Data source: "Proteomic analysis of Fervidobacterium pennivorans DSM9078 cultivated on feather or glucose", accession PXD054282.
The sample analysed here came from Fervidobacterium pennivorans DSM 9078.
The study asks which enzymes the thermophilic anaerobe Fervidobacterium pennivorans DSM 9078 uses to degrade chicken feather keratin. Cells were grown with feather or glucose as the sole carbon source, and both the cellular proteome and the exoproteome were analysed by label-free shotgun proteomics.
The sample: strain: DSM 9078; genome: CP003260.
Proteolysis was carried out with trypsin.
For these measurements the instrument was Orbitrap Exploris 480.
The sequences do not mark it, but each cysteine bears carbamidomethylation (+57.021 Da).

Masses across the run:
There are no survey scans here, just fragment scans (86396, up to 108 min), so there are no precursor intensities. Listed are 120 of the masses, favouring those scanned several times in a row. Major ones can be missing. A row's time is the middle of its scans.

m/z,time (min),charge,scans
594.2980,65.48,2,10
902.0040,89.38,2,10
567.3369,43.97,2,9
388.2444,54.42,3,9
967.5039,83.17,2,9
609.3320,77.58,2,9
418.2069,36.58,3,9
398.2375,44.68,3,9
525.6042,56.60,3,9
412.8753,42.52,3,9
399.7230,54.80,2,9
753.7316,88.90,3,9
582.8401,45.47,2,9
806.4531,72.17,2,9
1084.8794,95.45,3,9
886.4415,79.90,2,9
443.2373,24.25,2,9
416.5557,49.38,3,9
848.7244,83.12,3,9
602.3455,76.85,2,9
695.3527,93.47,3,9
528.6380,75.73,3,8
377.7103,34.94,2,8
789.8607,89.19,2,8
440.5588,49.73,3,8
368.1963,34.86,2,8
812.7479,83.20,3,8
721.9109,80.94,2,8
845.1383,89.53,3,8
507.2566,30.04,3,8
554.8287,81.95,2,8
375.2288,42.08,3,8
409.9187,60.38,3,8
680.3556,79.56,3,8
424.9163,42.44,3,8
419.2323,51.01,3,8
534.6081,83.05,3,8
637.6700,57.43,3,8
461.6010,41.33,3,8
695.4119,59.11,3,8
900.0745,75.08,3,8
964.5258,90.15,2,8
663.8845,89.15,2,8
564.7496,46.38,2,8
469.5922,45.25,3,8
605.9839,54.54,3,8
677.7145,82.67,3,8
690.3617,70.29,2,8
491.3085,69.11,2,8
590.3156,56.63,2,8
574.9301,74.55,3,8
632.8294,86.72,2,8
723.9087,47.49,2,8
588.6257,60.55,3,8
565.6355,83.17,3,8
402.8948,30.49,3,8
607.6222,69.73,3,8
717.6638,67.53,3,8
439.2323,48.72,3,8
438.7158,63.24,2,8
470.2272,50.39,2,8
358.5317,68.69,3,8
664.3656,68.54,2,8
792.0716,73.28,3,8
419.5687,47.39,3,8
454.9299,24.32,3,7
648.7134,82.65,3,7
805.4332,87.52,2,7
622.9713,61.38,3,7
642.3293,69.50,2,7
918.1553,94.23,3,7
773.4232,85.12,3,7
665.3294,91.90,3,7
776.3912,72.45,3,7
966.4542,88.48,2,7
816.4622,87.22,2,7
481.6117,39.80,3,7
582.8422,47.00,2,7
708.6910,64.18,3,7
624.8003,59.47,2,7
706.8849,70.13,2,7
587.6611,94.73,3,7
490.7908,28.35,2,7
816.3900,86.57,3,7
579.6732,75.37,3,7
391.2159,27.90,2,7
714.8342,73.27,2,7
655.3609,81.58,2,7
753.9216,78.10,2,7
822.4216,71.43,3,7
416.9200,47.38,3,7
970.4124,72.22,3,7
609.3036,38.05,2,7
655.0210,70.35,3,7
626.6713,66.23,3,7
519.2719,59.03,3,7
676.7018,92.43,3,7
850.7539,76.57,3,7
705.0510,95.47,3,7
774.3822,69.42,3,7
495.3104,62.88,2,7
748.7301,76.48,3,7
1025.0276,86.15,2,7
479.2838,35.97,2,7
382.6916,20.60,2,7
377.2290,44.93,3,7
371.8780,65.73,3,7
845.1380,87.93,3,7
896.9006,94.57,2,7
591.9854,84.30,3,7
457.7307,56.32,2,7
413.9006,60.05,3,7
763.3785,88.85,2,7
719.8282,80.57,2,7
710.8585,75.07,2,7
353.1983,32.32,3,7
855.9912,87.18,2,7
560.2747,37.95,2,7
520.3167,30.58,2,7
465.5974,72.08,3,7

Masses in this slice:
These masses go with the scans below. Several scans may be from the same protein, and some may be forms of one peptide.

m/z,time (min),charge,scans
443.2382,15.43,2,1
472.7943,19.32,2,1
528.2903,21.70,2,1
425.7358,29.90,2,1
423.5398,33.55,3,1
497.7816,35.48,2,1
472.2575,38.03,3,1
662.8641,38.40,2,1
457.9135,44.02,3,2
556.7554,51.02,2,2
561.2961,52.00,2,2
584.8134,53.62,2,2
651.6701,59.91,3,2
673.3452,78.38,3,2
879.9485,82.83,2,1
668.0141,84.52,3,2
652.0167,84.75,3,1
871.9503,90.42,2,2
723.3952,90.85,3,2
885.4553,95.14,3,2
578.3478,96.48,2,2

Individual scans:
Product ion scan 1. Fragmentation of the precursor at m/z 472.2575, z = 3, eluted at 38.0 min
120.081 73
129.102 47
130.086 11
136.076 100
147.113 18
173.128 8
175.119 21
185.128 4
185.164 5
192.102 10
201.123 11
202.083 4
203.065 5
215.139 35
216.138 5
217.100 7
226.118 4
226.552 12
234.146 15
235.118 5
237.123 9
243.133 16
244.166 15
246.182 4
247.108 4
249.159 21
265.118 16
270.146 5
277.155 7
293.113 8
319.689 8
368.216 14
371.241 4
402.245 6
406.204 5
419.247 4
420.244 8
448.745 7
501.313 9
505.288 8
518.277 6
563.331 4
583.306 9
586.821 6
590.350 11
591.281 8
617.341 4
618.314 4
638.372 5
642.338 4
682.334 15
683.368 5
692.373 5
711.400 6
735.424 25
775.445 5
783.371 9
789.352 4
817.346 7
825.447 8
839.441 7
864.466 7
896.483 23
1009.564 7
Interpreted peaks: 147.113 = y1 +K, 234.146 = y2 +S, 420.244 = y4 +SV, 583.306 = y5 +Y, 711.400 = y6 +K, 825.447 = y7 +N, 896.483 = y8 +A, 448.745 = y8 2+, 1009.564 = y9 +L, 505.288 = y9 2+, 586.821 = y10 2+ +Y, 243.133 = b2 +LE, 129.102 = y1-H2O, 130.086 = y1-NH3, 216.138 = y2-H2O, 642.338 = y11-H2O 2+, 215.139 = a2, 136.076 = imm. Y
Putative IDs:
1. LEYLANKYSVSK: very strong
From: Oxidoreductase (Ferpe_1732, H9UE42)
Likely interfering peptide: FNSSIEPHVINR/3 at m/z 471.58, with 175.119 = y1, 402.245 = y3, 501.313 = y4, 638.372 = y5, 735.424 = y6, 864.466 = y7

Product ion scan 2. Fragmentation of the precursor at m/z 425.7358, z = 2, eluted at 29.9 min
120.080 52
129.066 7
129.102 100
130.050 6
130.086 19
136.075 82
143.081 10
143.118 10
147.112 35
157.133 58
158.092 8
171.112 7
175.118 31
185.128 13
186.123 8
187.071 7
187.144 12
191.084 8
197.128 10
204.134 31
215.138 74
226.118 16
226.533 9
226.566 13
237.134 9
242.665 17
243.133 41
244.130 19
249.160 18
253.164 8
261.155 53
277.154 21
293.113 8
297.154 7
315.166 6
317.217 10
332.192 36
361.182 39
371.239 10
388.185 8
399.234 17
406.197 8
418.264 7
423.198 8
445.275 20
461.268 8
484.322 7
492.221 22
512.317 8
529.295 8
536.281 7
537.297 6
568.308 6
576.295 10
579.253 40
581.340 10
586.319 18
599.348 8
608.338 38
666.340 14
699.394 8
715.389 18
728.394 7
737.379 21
Relative to scan 1, this peptide measures about 564.29 Da lighter. Recurring here: scan 1's b2 and y1. Shifted by that mass: that scan's y7 to 261.155 (y2 here), y8 to 332.192 (y3 here), y9 to 445.275 (y4 here).
Interpreted peaks: 147.112 = y1 +K, 261.155 = y2 +N, 332.192 = y3 +A, 445.275 = y4 +L, 608.338 = y5 +Y, 737.379 = y6 +E, 243.133 = b2 +LE, 406.197 = b3 +Y, 129.102 = y1-H2O, 130.086 = y1-NH3, 244.130 = y2-NH3, 315.166 = y3-NH3, 388.185 = b3-H2O, 215.138 = a2, 136.075 = imm. Y
Putative IDs:
1. LEYLANK: very strong
From: Oxidoreductase (Ferpe_1732, H9UE42)
Likely interfering peptide: LREISEETLGK/3 at m/z 425.57, with 204.134 = y2, 317.217 = y3, 399.234 = b3, 418.264 = y4, 512.317 = b4, 599.348 = b5, 728.394 = b6

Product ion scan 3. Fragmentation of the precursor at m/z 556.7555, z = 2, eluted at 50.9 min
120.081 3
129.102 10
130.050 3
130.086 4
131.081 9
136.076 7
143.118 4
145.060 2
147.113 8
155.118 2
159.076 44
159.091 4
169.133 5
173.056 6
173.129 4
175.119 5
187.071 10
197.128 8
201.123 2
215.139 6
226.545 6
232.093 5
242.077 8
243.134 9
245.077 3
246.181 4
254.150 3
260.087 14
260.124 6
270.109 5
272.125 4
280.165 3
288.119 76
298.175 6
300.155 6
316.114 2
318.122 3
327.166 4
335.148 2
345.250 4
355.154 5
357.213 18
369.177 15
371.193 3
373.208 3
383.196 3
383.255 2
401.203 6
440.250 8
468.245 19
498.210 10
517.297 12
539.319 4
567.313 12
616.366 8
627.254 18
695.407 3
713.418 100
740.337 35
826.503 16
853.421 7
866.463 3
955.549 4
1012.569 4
Interpreted peaks: 175.119 = y1 +R, 335.148 = y2 +C, 498.210 = y3 +Y, 627.254 = y4 +E, 740.337 = y5 +L, 853.421 = y6 +I, 173.056 = b2 +DG, 260.087 = b3 +S, 318.122 = y2-NH3, 242.077 = b3-H2O, 468.245 = b5-H2O, 145.060 = a2, 232.093 = a3, 136.076 = imm. Y
Putative IDs:
1. DGSILEYCR: very strong
From: Oxidoreductase (Ferpe_1732, H9UE42)
Likely interfering peptide: TGELPVGDVVK/2 at m/z 557.31, with 147.113 = y1, 159.076 = b2, 246.181 = y2, 288.119 = b3, 345.250 = y3, 401.203 = b4, 517.297 = y5, 616.366 = y6, 713.418 = y7, 826.503 = y8, 955.549 = y9, 1012.569 = y10

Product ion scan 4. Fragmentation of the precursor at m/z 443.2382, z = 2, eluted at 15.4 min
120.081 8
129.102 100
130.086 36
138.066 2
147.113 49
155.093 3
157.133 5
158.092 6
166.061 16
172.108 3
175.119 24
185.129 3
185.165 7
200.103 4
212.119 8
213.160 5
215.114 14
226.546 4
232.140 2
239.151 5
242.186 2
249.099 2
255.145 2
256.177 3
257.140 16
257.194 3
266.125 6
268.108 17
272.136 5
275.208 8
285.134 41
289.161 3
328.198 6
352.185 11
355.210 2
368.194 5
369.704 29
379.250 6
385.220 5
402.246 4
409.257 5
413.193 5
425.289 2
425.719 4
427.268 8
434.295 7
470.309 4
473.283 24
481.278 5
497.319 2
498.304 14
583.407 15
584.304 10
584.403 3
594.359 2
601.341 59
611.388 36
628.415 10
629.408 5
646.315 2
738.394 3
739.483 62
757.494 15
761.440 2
Interpreted peaks: 175.119 = y1 +R, 289.161 = y2 +N, 402.246 = y3 +I, 473.283 = y4 +A, 601.341 = y5 +Q, 738.394 = y6 +H, 369.704 = y6 2+, 285.134 = b2 +FH, 413.193 = b3 +Q, 158.092 = y1-NH3, 272.136 = y2-NH3, 385.220 = y3-NH3, 257.140 = a2, 120.081 = imm. F
Putative IDs:
1. FHQAINR: very strong
From: Oxidoreductase (Ferpe_1732, H9UE42)

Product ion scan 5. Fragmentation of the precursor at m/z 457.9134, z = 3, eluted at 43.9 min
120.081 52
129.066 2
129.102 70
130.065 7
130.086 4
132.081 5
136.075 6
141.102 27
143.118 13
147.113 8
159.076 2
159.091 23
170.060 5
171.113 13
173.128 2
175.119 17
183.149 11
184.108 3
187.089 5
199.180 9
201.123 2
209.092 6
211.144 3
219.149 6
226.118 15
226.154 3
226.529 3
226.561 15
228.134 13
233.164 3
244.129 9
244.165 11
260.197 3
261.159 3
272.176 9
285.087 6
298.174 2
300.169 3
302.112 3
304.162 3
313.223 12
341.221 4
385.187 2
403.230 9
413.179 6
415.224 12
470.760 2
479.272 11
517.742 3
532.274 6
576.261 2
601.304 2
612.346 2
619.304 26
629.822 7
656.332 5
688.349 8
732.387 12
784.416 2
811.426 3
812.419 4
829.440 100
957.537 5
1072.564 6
Interpreted peaks: 175.119 = y1 +R, 304.162 = y2 +E, 403.230 = y3 +V, 532.274 = y4 +E, 619.304 = y5 +S, 732.387 = y6 +I, 829.440 = y7 +P, 415.224 = y7 2+, 957.537 = y8 +K, 479.272 = y8 2+, 1072.564 = y9 +D, 629.822 = y10 2+ +W, 300.169 = b2 +IW, 811.426 = y7-H2O, 812.419 = y7-NH3, 470.760 = y8-NH3 2+, 272.176 = a2, 298.174 = internal-PIS, 159.091 = imm. W
Putative IDs:
1. IWDKPISEVER: very strong
From: Oxidoreductase (Ferpe_1732, H9UE42)

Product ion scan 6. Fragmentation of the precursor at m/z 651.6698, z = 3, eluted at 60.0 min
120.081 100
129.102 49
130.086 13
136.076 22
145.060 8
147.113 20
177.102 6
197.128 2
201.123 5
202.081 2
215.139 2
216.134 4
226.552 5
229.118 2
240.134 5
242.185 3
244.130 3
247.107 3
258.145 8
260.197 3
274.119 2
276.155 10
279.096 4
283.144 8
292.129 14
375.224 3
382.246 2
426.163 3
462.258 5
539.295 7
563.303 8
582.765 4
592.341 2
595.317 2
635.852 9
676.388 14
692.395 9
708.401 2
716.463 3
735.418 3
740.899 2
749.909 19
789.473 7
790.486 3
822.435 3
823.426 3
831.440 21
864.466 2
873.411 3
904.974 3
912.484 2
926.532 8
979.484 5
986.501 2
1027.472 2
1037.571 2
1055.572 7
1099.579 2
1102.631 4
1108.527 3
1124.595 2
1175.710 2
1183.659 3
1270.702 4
Interpreted peaks: 147.113 = y1 +K, 276.155 = y2 +E, 375.224 = y3 +V, 462.258 = y4 +S, 563.303 = y5 +T, 676.388 = y6 +I, 789.473 = y7 +I, 926.532 = y8 +H, 1055.572 = y9 +E, 1183.659 = y10 +K, 592.341 = y10 2+, 1270.702 = y11 +S, 635.852 = y11 2+, 692.395 = y12 2+ +L, 749.909 = y13 2+ +D, 831.440 = y14 2+ +Y, 904.974 = y15 2+ +F, 145.060 = b2 +SG, 292.129 = b3 +F, 1027.472 = b9, 582.765 = b10 2+ +H, 129.102 = y1-H2O, 130.086 = y1-NH3, 258.145 = y2-H2O, 1037.571 = y9-H2O, 740.899 = y13-H2O 2+, 822.435 = y14-H2O 2+, 274.119 = b3-H2O, 197.128 = internal-IT-H2O, 201.123 = internal-LS, 215.139 = internal-IT, 216.134 = internal-SK, 229.118 = internal-DL, 279.096 = internal-YD, 426.163 = internal-FYD, 120.081 = imm. F, 136.076 = imm. Y
Putative IDs:
1. SGFYDLSKEHIITSVEK: very strong
From: Oxidoreductase (Ferpe_1732, H9UE42)
Likely interfering peptide: GIRPDPVEDEKIETLLK/3 at m/z 651.36, with 260.197 = y2, 539.295 = b5, 735.418 = b7, 979.484 = b9, 1108.527 = b10

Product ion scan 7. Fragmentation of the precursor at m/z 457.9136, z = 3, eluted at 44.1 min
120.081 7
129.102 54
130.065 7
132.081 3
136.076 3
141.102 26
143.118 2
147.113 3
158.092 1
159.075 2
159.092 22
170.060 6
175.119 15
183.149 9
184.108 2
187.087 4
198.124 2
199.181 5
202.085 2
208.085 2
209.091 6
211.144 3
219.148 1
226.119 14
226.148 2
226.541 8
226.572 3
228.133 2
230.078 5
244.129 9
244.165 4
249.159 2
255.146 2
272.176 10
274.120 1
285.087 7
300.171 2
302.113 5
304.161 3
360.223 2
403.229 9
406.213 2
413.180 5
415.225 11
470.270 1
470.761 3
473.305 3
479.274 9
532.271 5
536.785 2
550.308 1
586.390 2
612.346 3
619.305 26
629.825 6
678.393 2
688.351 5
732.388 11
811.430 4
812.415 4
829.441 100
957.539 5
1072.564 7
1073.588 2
The same precursor as scan 5 and at about the same time. Shared peaks include scan 5's y5, y6, y7, y7 2+, y8, y8 2+, y9 and y10 2+.
Interpreted peaks: 175.119 = y1 +R, 304.161 = y2 +E, 403.229 = y3 +V, 532.271 = y4 +E, 619.305 = y5 +S, 732.388 = y6 +I, 829.441 = y7 +P, 415.225 = y7 2+, 957.539 = y8 +K, 479.274 = y8 2+, 1072.564 = y9 +D, 536.785 = y9 2+, 629.825 = y10 2+ +W, 300.171 = b2 +IW, 158.092 = y1-NH3, 811.430 = y7-H2O, 812.415 = y7-NH3, 470.270 = y8-H2O 2+, 470.761 = y8-NH3 2+, 272.176 = a2, 183.149 = internal-PI-CO, 211.144 = internal-PI, 244.129 = internal-DK, 274.120 = internal-WD-CO, 302.113 = internal-WD, 159.092 = imm. W
Putative IDs:
1. IWDKPISEVER: very strong
From: Oxidoreductase (Ferpe_1732, H9UE42)

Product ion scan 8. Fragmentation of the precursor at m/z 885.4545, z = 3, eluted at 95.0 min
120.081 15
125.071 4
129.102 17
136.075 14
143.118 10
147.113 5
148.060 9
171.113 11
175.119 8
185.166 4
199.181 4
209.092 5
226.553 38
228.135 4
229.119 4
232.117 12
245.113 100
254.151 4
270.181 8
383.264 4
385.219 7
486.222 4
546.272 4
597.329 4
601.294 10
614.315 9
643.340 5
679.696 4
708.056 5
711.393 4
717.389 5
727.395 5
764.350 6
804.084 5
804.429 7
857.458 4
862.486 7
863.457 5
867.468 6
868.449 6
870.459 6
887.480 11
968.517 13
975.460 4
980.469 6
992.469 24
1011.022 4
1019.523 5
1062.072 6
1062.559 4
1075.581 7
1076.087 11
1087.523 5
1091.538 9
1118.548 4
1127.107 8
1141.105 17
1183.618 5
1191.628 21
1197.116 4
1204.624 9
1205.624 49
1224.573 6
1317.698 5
Interpreted peaks: 148.060 = y1 +E, 245.113 = y2 +P, 1224.573 = y10, 385.219 = b3 +RLD, 601.294 = b5 +TD, 764.350 = b6 +Y, 992.469 = b8 +ID, 1091.538 = b9 +V, 546.272 = b9 2+, 1204.624 = b10 +L, 1317.698 = b11 +L, 862.486 = b14 2+ +LHR, 968.517 = b16 2+ +PD, 1075.581 = b18 2+ +TL, 1141.105 = b19 2+ +M, 1205.624 = b20 2+ +E, 1197.116 = b20-NH3 2+, 229.119 = internal-LD, 136.075 = imm. Y, 1076.087 = b18 2+ M+1
Putative IDs:
1. RLDTDYIDVLLLHRPDTLMEPE: very strong
From: Oxidoreductase (Ferpe_1732, H9UE42)

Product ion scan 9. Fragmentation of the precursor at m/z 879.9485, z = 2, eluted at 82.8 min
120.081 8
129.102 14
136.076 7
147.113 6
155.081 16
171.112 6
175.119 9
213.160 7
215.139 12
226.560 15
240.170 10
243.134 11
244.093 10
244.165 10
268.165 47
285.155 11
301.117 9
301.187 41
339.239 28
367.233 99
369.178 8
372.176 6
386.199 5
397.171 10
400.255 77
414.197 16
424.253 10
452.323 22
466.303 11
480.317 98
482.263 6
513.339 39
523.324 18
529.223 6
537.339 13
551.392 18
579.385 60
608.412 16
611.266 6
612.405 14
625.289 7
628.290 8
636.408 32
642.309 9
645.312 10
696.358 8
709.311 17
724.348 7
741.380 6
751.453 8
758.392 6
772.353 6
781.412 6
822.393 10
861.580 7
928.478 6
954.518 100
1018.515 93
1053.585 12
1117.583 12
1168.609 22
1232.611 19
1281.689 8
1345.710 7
Interpreted peaks: 175.119 = y1 +R, 709.311 = y6, 822.393 = y7 +I, 1018.515 = y9 +PV, 1117.583 = y10 +V, 1232.611 = y11 +D, 171.112 = b2 +LG, 285.155 = b3 +N, 414.197 = b4 +E, 642.309 = b6 +LD, 741.380 = b7 +V, 645.312 = y6-CH4SO, 758.392 = y7-CH4SO, 954.518 = y9-CH4SO, 1053.585 = y10-CH4SO, 1168.609 = y11-CH4SO, 1281.689 = y12-CH4SO, 397.171 = b4-NH3, 724.348 = b7-NH3, 386.199 = a4
Putative IDs:
1. LGNELDVPVIGLGCM(ox)R: very strong
From: Oxidoreductase (Ferpe_1732, H9UE42)

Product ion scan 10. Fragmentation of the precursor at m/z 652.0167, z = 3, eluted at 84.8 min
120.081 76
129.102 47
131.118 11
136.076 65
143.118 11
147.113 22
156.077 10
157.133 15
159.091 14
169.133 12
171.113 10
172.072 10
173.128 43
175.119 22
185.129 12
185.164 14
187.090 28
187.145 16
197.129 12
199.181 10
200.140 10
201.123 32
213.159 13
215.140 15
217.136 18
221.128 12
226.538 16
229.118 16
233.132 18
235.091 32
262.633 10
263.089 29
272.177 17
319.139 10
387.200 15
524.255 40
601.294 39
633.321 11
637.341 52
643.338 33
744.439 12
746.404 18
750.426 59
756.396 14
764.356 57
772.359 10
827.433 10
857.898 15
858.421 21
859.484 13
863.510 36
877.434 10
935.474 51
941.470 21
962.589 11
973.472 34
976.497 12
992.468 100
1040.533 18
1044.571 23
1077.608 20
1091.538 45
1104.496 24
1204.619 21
Relative to scan 8, this peptide measures about 700.31 Da lighter. The peaks in common include scan 8's b5, b6, b8, b9 and b10. Moved by the same mass: scan 8's y10 to 524.255 (y4 here).
Interpreted peaks: 387.200 = y3 +RPD, 524.255 = y4 +H, 262.633 = y4 2+, 637.341 = y5 +L, 750.426 = y6 +L, 863.510 = y7 +L, 962.589 = y8 +V, 1077.608 = y9 +D, 601.294 = b5, 764.356 = b6 +Y, 877.434 = b7 +I, 992.468 = b8 +D, 1091.538 = b9 +V, 1204.619 = b10 +L, 136.076 = imm. Y
Putative IDs:
1. RLDTDYIDVLLLHRPD: very strong
From: Oxidoreductase (Ferpe_1732, H9UE42)

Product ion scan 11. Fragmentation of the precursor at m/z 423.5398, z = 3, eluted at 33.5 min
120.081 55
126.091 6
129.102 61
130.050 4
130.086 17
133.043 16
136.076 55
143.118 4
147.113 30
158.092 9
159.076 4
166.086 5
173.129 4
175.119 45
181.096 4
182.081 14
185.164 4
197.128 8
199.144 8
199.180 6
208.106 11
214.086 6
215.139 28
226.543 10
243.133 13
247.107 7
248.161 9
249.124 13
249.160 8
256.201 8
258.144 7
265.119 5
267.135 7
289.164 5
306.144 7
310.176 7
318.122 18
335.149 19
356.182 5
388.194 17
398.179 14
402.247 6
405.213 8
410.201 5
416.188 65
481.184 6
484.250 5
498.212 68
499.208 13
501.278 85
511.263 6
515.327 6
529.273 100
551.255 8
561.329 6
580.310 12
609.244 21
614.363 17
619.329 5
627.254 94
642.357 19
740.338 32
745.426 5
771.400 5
Against scan 3, the neutral mass is about 156.10 Da heavier. Recurring here: that scan's y1, y2, y3, y4 and y5. Moved by the same mass: that scan's b3 to 416.188 (b4 here).
Interpreted peaks: 175.119 = y1 +R, 335.149 = y2 +C, 498.212 = y3 +Y, 627.254 = y4 +E, 740.338 = y5 +L, 416.188 = b4, 529.273 = b5 +I, 642.357 = b6 +L, 771.400 = b7 +E, 158.092 = y1-NH3, 318.122 = y2-NH3, 481.184 = y3-NH3, 609.244 = y4-H2O, 398.179 = b4-H2O, 511.263 = b5-H2O, 388.194 = a4, 501.278 = a5, 614.363 = a6, 215.139 = internal-LE-CO, 243.133 = internal-LE, 258.144 = internal-GSI, 133.043 = imm. C(cam), 136.076 = imm. Y
Putative IDs:
1. RDGSILEYCR: very strong
From: Oxidoreductase (Ferpe_1732, H9UE42)

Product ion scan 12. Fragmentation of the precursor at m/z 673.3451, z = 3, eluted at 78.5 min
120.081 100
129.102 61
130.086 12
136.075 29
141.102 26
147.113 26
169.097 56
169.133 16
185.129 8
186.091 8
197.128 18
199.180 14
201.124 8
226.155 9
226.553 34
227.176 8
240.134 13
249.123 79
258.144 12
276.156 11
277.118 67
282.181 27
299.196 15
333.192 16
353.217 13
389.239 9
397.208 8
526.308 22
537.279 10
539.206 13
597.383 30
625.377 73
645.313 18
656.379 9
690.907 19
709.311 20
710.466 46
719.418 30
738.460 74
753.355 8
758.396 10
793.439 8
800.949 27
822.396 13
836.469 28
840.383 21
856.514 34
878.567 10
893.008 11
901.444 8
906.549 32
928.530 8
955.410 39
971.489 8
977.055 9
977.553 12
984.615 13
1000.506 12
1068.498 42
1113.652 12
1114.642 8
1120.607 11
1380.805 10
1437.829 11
Against scan 9, this peptide measures about 259.13 Da heavier. The peaks in common include scan 9's y6 and y7. Shifted by that mass: scan 9's b6 to 901.444 (b8 here), b7 to 1000.506 (b9 here).
Interpreted peaks: 539.206 = y4, 709.311 = y6 +GL, 822.396 = y7 +I, 901.444 = b8, 1000.506 = b9 +V, 645.313 = y6-CH4SO, 758.396 = y7-CH4SO
Putative IDs:
1. MKLGNELDVPVIGLGCM(ox)R: strong
From: Oxidoreductase (Ferpe_1732, H9UE42)

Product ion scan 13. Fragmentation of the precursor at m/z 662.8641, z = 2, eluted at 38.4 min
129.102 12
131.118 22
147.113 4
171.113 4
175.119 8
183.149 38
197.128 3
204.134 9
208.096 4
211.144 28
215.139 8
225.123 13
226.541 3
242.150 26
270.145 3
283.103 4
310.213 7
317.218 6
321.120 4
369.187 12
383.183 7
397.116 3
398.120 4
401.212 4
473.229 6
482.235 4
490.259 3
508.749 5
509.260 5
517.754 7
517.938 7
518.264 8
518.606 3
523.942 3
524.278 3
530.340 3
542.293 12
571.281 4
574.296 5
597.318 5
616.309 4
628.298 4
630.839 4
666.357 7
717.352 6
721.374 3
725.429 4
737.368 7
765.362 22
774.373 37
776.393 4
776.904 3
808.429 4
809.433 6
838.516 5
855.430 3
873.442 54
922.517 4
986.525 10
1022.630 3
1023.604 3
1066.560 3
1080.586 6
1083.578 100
Interpreted peaks: 175.119 = y1 +R, 401.212 = y3 +PE, 616.309 = y5 +TN, 717.352 = y6 +T, 774.373 = y7 +G, 873.442 = y8 +V, 986.525 = y9 +I, 1083.578 = y10 +P, 542.293 = y10 2+, 242.150 = b2 +IQ, 855.430 = y8-H2O, 1066.560 = y10-NH3, 597.318 = y11-H2O 2+, 225.123 = b2-NH3, 183.149 = internal-PI-CO, 211.144 = internal-PI, 310.213 = internal-PIV
Putative IDs:
1. IQPIVGTTNPER: very strong
From: Oxidoreductase (Ferpe_1732, H9UE42)
Likely interfering peptide: IARDDGHPTAIIAHTVIGK/3 at m/z 662.37, with 147.113 = y1, 204.134 = y2, 317.218 = y3, 571.281 = b5, 725.429 = y7, 765.362 = b7, 838.516 = y8, 1022.630 = y10

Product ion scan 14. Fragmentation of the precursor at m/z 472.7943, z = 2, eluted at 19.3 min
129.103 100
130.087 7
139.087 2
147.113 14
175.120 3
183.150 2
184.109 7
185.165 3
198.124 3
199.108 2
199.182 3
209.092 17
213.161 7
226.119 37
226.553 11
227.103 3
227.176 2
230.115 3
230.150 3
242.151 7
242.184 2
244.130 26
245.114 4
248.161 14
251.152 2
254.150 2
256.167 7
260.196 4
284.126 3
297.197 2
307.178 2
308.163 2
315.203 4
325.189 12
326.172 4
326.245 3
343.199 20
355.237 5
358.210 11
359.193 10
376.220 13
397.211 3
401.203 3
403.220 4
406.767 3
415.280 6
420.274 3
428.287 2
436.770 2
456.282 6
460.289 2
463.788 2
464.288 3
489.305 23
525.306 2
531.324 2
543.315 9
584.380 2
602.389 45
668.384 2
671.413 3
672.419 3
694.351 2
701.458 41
Interpreted peaks: 147.113 = y1 +K, 248.161 = y2 +T, 376.220 = y3 +Q, 489.305 = y4 +I, 602.389 = y5 +I, 701.458 = y6 +V, 415.280 = y7 2+ +K, 244.130 = b2 +DK, 343.199 = b3 +V, 456.282 = b4 +I, 129.103 = y1-H2O, 130.087 = y1-NH3, 230.150 = y2-H2O, 358.210 = y3-H2O, 359.193 = y3-NH3, 584.380 = y5-H2O, 406.767 = y7-NH3 2+, 226.119 = b2-H2O, 227.103 = b2-NH3, 325.189 = b3-H2O, 326.172 = b3-NH3, 315.203 = a3, 428.287 = a4, 463.788 = p-H2O 2+, 185.165 = internal-VI-CO, 199.182 = internal-II-CO, 213.161 = internal-VI, 227.176 = internal-II, 230.115 = internal-QT, 242.151 = internal-IQ, 326.245 = internal-VII, 355.237 = internal-IIQ
Putative IDs:
1. DKVIIQTK: very strong
From: Oxidoreductase (Ferpe_1732, H9UE42)

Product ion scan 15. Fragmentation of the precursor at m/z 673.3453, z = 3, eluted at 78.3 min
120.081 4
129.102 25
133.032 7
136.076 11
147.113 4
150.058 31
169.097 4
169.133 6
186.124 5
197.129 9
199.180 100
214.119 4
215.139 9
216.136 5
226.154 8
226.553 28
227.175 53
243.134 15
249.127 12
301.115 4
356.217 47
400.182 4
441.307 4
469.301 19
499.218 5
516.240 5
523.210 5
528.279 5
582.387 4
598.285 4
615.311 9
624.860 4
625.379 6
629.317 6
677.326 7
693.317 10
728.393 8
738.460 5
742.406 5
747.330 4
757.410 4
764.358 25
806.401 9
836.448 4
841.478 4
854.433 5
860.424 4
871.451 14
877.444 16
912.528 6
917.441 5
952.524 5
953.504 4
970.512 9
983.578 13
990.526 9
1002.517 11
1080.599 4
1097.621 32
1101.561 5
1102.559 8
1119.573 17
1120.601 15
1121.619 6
Interpreted peaks: 523.210 = y4, 693.317 = y6 +GL, 806.401 = y7 +I, 1002.517 = y9 +PV, 917.441 = b8
Putative IDs:
1. M(ox)KLGNELDVPVIGLGCMR: strong
From: Oxidoreductase (Ferpe_1732, H9UE42)

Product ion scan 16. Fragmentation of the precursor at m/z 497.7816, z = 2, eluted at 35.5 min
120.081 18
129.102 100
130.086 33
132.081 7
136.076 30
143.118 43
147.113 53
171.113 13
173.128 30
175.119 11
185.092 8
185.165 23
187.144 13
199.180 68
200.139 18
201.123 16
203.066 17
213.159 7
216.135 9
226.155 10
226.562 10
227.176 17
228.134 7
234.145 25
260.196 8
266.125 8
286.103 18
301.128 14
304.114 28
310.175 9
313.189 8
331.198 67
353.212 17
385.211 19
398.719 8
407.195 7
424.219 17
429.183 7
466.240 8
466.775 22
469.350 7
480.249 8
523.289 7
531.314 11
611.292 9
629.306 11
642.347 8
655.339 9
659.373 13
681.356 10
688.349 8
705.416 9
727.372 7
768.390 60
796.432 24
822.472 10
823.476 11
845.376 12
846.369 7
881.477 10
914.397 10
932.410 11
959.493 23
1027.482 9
Interpreted peaks: 147.113 = y1 +K, 310.175 = y2 +Y, 424.219 = y3 +N, 523.289 = y4 +V, 681.356 = y6 +SA, 768.390 = y7 +S, 881.477 = y8 +L, 227.176 = b2 +LL, 129.102 = y1-H2O, 130.086 = y1-NH3, 407.195 = y3-NH3, 199.180 = a2, 136.076 = imm. Y
Putative IDs:
1. LLSSAVNYK: very strong
From: Oxidoreductase (Ferpe_1732, H9UE42)

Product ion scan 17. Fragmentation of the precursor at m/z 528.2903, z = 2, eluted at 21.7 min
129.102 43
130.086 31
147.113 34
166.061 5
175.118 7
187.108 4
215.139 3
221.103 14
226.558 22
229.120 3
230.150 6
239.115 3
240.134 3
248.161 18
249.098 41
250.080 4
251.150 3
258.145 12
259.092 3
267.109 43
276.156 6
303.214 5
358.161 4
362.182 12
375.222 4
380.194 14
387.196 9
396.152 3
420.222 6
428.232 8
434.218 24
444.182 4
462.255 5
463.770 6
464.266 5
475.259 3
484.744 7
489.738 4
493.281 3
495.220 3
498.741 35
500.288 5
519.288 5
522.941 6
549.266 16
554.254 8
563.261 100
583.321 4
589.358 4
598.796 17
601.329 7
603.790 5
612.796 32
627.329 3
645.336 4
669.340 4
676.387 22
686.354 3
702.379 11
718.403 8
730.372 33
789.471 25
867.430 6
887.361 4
Relative to scan 6, this peptide measures about 897.42 Da lighter. Shared peaks include scan 6's y1, y2, y3, y4, y6 and y7.
Interpreted peaks: 147.113 = y1 +K, 276.156 = y2 +E, 375.222 = y3 +V, 462.255 = y4 +S, 676.387 = y6 +IT, 789.471 = y7 +I, 463.770 = y8 2+ +H, 267.109 = b2 +EH, 380.194 = b3 +I, 493.281 = b4 +I, 129.102 = y1-H2O, 130.086 = y1-NH3, 258.145 = y2-H2O, 249.098 = b2-H2O, 362.182 = b3-H2O, 239.115 = a2, 519.288 = p-H2O 2+
Putative IDs:
1. EHIITSVEK: very strong
From: Oxidoreductase (Ferpe_1732, H9UE42)
Likely interfering peptide: RTEITEHEEVITK/3 at m/z 528.95, with 248.161 = y2, 387.196 = b3, 589.358 = y5, 601.329 = b5, 730.372 = b6, 867.430 = b7

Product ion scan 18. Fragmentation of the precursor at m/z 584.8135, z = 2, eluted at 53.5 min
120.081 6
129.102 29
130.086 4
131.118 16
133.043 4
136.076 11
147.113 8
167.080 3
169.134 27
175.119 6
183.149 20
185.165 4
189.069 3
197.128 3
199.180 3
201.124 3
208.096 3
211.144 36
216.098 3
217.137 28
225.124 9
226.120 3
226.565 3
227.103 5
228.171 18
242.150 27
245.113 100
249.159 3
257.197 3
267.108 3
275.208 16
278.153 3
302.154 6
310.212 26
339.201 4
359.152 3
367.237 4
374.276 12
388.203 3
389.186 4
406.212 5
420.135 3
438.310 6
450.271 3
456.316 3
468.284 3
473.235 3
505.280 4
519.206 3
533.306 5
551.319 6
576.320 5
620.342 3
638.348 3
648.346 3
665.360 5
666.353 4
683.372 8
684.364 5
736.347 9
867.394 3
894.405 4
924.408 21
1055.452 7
Interpreted peaks: 245.113 = y2 +PE, 359.152 = y3 +N, 242.150 = b2 +IQ, 339.201 = b3 +P, 227.103 = y2-H2O, 225.124 = b2-NH3, 310.212 = internal-PIV, 367.237 = internal-PIVG, 468.284 = internal-PIVGT
Putative IDs:
1. IQPIVGTTNPE: weak
From: Oxidoreductase (Ferpe_1732, H9UE42), if the peptide is right

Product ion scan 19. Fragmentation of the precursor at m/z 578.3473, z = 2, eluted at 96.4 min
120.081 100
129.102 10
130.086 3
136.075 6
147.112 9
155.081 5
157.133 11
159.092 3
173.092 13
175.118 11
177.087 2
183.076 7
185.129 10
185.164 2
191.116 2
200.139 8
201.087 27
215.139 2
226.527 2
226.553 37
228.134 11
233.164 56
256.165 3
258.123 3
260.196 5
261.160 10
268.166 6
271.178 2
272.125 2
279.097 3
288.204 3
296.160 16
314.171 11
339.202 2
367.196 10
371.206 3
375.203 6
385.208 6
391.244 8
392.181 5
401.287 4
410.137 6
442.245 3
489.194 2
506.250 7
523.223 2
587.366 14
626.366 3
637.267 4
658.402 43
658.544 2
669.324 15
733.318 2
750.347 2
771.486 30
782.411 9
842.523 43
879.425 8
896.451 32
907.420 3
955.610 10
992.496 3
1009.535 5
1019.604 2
Interpreted peaks: 175.118 = y1 +R, 288.204 = y2 +L, 401.287 = y3 +I, 587.366 = y4 +W, 658.402 = y5 +A, 771.486 = y6 +I, 842.523 = y7 +A, 955.610 = y8 +I, 201.087 = b2 +EA, 314.171 = b3 +I, 385.208 = b4 +A, 271.178 = y2-NH3, 183.076 = b2-H2O, 296.160 = b3-H2O, 367.196 = b4-H2O, 173.092 = a2, 256.165 = internal-AIA, 371.206 = internal-IAW, 442.245 = internal-AIAW, 159.092 = imm. W
Putative IDs:
1. EAIAIAWILR: very strong
From: Oxidoreductase (Ferpe_1732, H9UE42)
Likely interfering peptide: FLNLYDMLK/2 at m/z 578.81, with 147.112 = y1, 260.196 = y2, 261.160 = b2, 375.203 = b3, 669.324 = y5, 782.411 = y6, 896.451 = y7, 1009.535 = y8

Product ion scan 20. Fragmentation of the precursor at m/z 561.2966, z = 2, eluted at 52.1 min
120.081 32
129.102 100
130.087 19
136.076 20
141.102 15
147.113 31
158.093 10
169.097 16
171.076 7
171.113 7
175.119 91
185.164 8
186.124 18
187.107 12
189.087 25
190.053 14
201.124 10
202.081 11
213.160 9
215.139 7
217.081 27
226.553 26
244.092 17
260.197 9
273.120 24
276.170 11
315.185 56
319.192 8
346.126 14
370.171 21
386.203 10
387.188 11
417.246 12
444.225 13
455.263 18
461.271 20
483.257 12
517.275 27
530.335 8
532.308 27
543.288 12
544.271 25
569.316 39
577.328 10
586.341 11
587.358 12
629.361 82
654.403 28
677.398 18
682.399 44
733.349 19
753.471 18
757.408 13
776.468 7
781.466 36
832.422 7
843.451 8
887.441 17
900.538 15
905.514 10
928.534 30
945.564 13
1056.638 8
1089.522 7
Interpreted peaks: 147.113 = y1 +K, 260.197 = y2 +L, 530.335 = y5 +AQA, 677.398 = y6 +F, 776.468 = y7 +V, 905.514 = y8 +E, 217.081 = b2 +SE, 346.126 = b3 +E, 129.102 = y1-H2O, 130.087 = y1-NH3, 189.087 = a2, 120.081 = imm. F
Putative IDs:
1. SEEVFAQALK: very strong
From: Oxidoreductase (Ferpe_1732, H9UE42)

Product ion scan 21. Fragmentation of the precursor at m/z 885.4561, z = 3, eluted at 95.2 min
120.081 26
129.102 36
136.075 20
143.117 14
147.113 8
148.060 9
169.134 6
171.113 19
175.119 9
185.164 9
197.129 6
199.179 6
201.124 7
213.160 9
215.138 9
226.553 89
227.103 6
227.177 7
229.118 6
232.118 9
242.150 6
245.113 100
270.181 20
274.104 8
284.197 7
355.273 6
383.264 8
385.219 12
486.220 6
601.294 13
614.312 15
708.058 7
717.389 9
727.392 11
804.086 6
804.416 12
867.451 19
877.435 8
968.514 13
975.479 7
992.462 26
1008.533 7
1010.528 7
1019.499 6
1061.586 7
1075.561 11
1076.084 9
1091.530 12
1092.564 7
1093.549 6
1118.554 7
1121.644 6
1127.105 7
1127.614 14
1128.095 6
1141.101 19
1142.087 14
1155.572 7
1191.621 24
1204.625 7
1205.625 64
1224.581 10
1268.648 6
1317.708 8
The same precursor as scan 8 and at about the same time. Recurring here: that scan's b10, b11, b16 2+, b19 2+, b20 2+, y1, y2 and y10.
Interpreted peaks: 148.060 = y1 +E, 245.113 = y2 +P, 1224.581 = y10, 385.219 = b3 +RLD, 601.294 = b5 +TD, 877.435 = b7 +YI, 992.462 = b8 +D, 1091.530 = b9 +V, 1204.625 = b10 +L, 1317.708 = b11 +L, 968.514 = b16 2+, 1141.101 = b19 2+ +TLM, 1205.625 = b20 2+ +E, 227.103 = y2-H2O, 1010.528 = b17-NH3 2+, 136.075 = imm. Y
Putative IDs:
1. RLDTDYIDVLLLHRPDTLMEPE: very strong
From: Oxidoreductase (Ferpe_1732, H9UE42)

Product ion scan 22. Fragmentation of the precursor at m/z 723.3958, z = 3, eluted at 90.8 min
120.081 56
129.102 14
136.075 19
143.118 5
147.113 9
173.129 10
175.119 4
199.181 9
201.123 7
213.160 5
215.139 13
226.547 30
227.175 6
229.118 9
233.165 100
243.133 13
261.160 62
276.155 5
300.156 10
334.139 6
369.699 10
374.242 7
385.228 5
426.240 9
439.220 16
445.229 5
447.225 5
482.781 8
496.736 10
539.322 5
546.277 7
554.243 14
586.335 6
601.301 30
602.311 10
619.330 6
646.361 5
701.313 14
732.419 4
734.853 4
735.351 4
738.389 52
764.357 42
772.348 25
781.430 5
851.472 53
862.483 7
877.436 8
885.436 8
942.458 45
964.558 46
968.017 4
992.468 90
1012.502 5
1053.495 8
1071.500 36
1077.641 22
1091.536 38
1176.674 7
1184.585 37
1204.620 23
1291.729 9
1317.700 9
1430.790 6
Against scan 10, this peptide measures about 214.14 Da heavier. Recurring here: scan 10's b5, b6, b7, b8, b9 and b10. Shifted by that mass, divided by the ion's charge: scan 10's y4 to 738.389 (y6 here), y4 2+ to 369.699 (y6 2+ here), y5 to 851.472 (y7 here), y6 to 964.558 (y8 here), y7 to 1077.641 (y9 here).
Interpreted peaks: 445.229 = y4, 738.389 = y6 +HR, 369.699 = y6 2+, 851.472 = y7 +L, 426.240 = y7 2+, 964.558 = y8 +L, 482.781 = y8 2+, 1077.641 = y9 +L, 539.322 = y9 2+, 1291.729 = y11 +DV, 601.301 = b5, 764.357 = b6 +Y, 877.436 = b7 +I, 439.220 = b7 2+, 992.468 = b8 +D, 496.736 = b8 2+, 1091.536 = b9 +V, 546.277 = b9 2+, 1204.620 = b10 +L, 1317.700 = b11 +L, 1430.790 = b12 +L, 862.483 = b14 2+ +HR, 215.139 = y2-H2O, 199.181 = internal-LL-CO, 201.123 = internal-LD-CO, 213.160 = internal-VL, 227.175 = internal-LL, 229.118 = internal-LD, 136.075 = imm. Y
Putative IDs:
1. RLDTDYIDVLLLHRPDTL: very strong
From: Oxidoreductase (Ferpe_1732, H9UE42)

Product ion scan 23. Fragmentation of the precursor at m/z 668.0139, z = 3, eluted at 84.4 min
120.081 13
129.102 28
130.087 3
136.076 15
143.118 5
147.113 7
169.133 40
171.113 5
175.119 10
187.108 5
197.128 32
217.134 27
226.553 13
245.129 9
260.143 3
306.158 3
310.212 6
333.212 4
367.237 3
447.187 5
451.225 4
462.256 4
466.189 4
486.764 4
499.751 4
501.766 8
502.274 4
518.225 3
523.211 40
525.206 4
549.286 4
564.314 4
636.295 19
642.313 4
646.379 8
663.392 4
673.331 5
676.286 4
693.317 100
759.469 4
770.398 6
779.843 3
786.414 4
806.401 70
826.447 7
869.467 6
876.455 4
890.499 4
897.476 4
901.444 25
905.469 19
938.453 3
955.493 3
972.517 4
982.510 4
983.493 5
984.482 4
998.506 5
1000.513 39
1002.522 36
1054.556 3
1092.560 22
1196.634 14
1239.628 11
Against scan 12, the neutral mass is about 15.99 Da lighter. The peaks in common include that scan's b8 and b9. Shifted by that mass: that scan's y4 to 523.211, y6 to 693.317, y7 to 806.401.
Interpreted peaks: 175.119 = y1 +R, 306.158 = y2 +M, 466.189 = y3 +C, 523.211 = y4 +G, 636.295 = y5 +L, 693.317 = y6 +G, 806.401 = y7 +I, 905.469 = y8 +V, 1002.522 = y9 +P, 501.766 = y9 2+, 260.143 = b2 +MK, 673.331 = b6, 786.414 = b7 +L, 901.444 = b8 +D, 451.225 = b8 2+, 1000.513 = b9 +V, 549.286 = b10 2+ +P, 1196.634 = b11 +V, 676.286 = y6-NH3, 982.510 = b9-H2O, 983.493 = b9-NH3, 972.517 = a9, 143.118 = internal-LG-CO, 169.133 = internal-VP-CO, 171.113 = internal-LG, 197.128 = internal-VP, 310.212 = internal-PVI
Putative IDs:
1. MKLGNELDVPVIGLGCMR: very strong
From: Oxidoreductase (Ferpe_1732, H9UE42)

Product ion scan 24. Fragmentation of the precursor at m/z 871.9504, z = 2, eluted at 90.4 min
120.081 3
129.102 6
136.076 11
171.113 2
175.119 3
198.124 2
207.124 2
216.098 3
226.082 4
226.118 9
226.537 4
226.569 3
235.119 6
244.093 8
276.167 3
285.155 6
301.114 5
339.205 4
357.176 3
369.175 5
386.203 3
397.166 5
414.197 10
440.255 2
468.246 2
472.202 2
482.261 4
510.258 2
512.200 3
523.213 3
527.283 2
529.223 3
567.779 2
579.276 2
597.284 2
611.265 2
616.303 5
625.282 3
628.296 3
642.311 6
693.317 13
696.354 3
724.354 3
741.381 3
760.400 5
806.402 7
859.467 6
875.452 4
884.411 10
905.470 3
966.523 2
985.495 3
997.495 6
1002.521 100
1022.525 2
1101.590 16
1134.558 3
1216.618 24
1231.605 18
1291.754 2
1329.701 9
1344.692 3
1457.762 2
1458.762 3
Compared with scan 9, this peptide measures about 16.00 Da lighter. Shared peaks include that scan's b2, b3, b4, b6, b7 and y1. Moved by the same mass: scan 9's y6 to 693.317, y7 to 806.402, y9 to 1002.521, y10 to 1101.590, y11 to 1216.618.
Interpreted peaks: 175.119 = y1 +R, 523.213 = y4 +GCM, 693.317 = y6 +GL, 806.402 = y7 +I, 905.470 = y8 +V, 1002.521 = y9 +P, 1101.590 = y10 +V, 1216.618 = y11 +D, 1329.701 = y12 +L, 171.113 = b2 +LG, 285.155 = b3 +N, 414.197 = b4 +E, 527.283 = b5 +L, 642.311 = b6 +D, 741.381 = b7 +V, 985.495 = y9-NH3, 510.258 = b5-NH3, 625.282 = b6-NH3, 724.354 = b7-NH3, 386.203 = a4, 216.098 = internal-NE-CO, 226.082 = internal-NE-H2O, 244.093 = internal-NE, 301.114 = internal-GNE, 357.176 = internal-NEL, 472.202 = internal-NELD
Putative IDs:
1. LGNELDVPVIGLGCMR: very strong
From: Oxidoreductase (Ferpe_1732, H9UE42)

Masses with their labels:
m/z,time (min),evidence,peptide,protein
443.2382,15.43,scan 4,FHQAINR,Oxidoreductase (H9UE42)
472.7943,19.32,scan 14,DKVIIQTK,Oxidoreductase (H9UE42)
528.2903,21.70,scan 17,EHIITSVEK,Oxidoreductase (H9UE42)
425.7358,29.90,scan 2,LEYLANK,Oxidoreductase (H9UE42)
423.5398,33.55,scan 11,RDGSILEYCR,Oxidoreductase (H9UE42)
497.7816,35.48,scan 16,LLSSAVNYK,Oxidoreductase (H9UE42)
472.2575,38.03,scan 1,LEYLANKYSVSK,Oxidoreductase (H9UE42)
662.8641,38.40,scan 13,IQPIVGTTNPER,Oxidoreductase (H9UE42)
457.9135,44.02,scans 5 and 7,IWDKPISEVER,Oxidoreductase (H9UE42)
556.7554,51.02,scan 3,DGSILEYCR,Oxidoreductase (H9UE42)
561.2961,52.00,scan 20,SEEVFAQALK,Oxidoreductase (H9UE42)
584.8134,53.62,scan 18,IQPIVGTTNPE (only a guess),"Oxidoreductase (H9UE42), if the peptide is right"
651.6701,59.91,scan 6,SGFYDLSKEHIITSVEK,Oxidoreductase (H9UE42)
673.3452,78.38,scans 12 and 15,M(ox)KLGNELDVPVIGLGCMR,Oxidoreductase (H9UE42)
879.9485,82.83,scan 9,LGNELDVPVIGLGCM(ox)R,Oxidoreductase (H9UE42)
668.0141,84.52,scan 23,MKLGNELDVPVIGLGCMR,Oxidoreductase (H9UE42)
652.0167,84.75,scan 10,RLDTDYIDVLLLHRPD,Oxidoreductase (H9UE42)
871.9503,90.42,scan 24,LGNELDVPVIGLGCMR,Oxidoreductase (H9UE42)
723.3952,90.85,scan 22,RLDTDYIDVLLLHRPDTL,Oxidoreductase (H9UE42)
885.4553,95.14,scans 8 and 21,RLDTDYIDVLLLHRPDTLMEPE,Oxidoreductase (H9UE42)
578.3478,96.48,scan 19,EAIAIAWILR,Oxidoreductase (H9UE42)

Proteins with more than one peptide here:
- Scans 1, 2, 3, 4, 5, 6, 7, 8, 9, 10, 11, 12, 13, 14, 15, 16, 17, 19, 20, 21, 22, 23 and 24: 18 peptides of Oxidoreductase (Ferpe_1732, H9UE42). These scans cover residues 4-32, 56-65, 72-79, 84-100, 104-125, 155-163, 189-204, 242-263 and 268-279 of its 308 residues. Scan 18 may belong here too.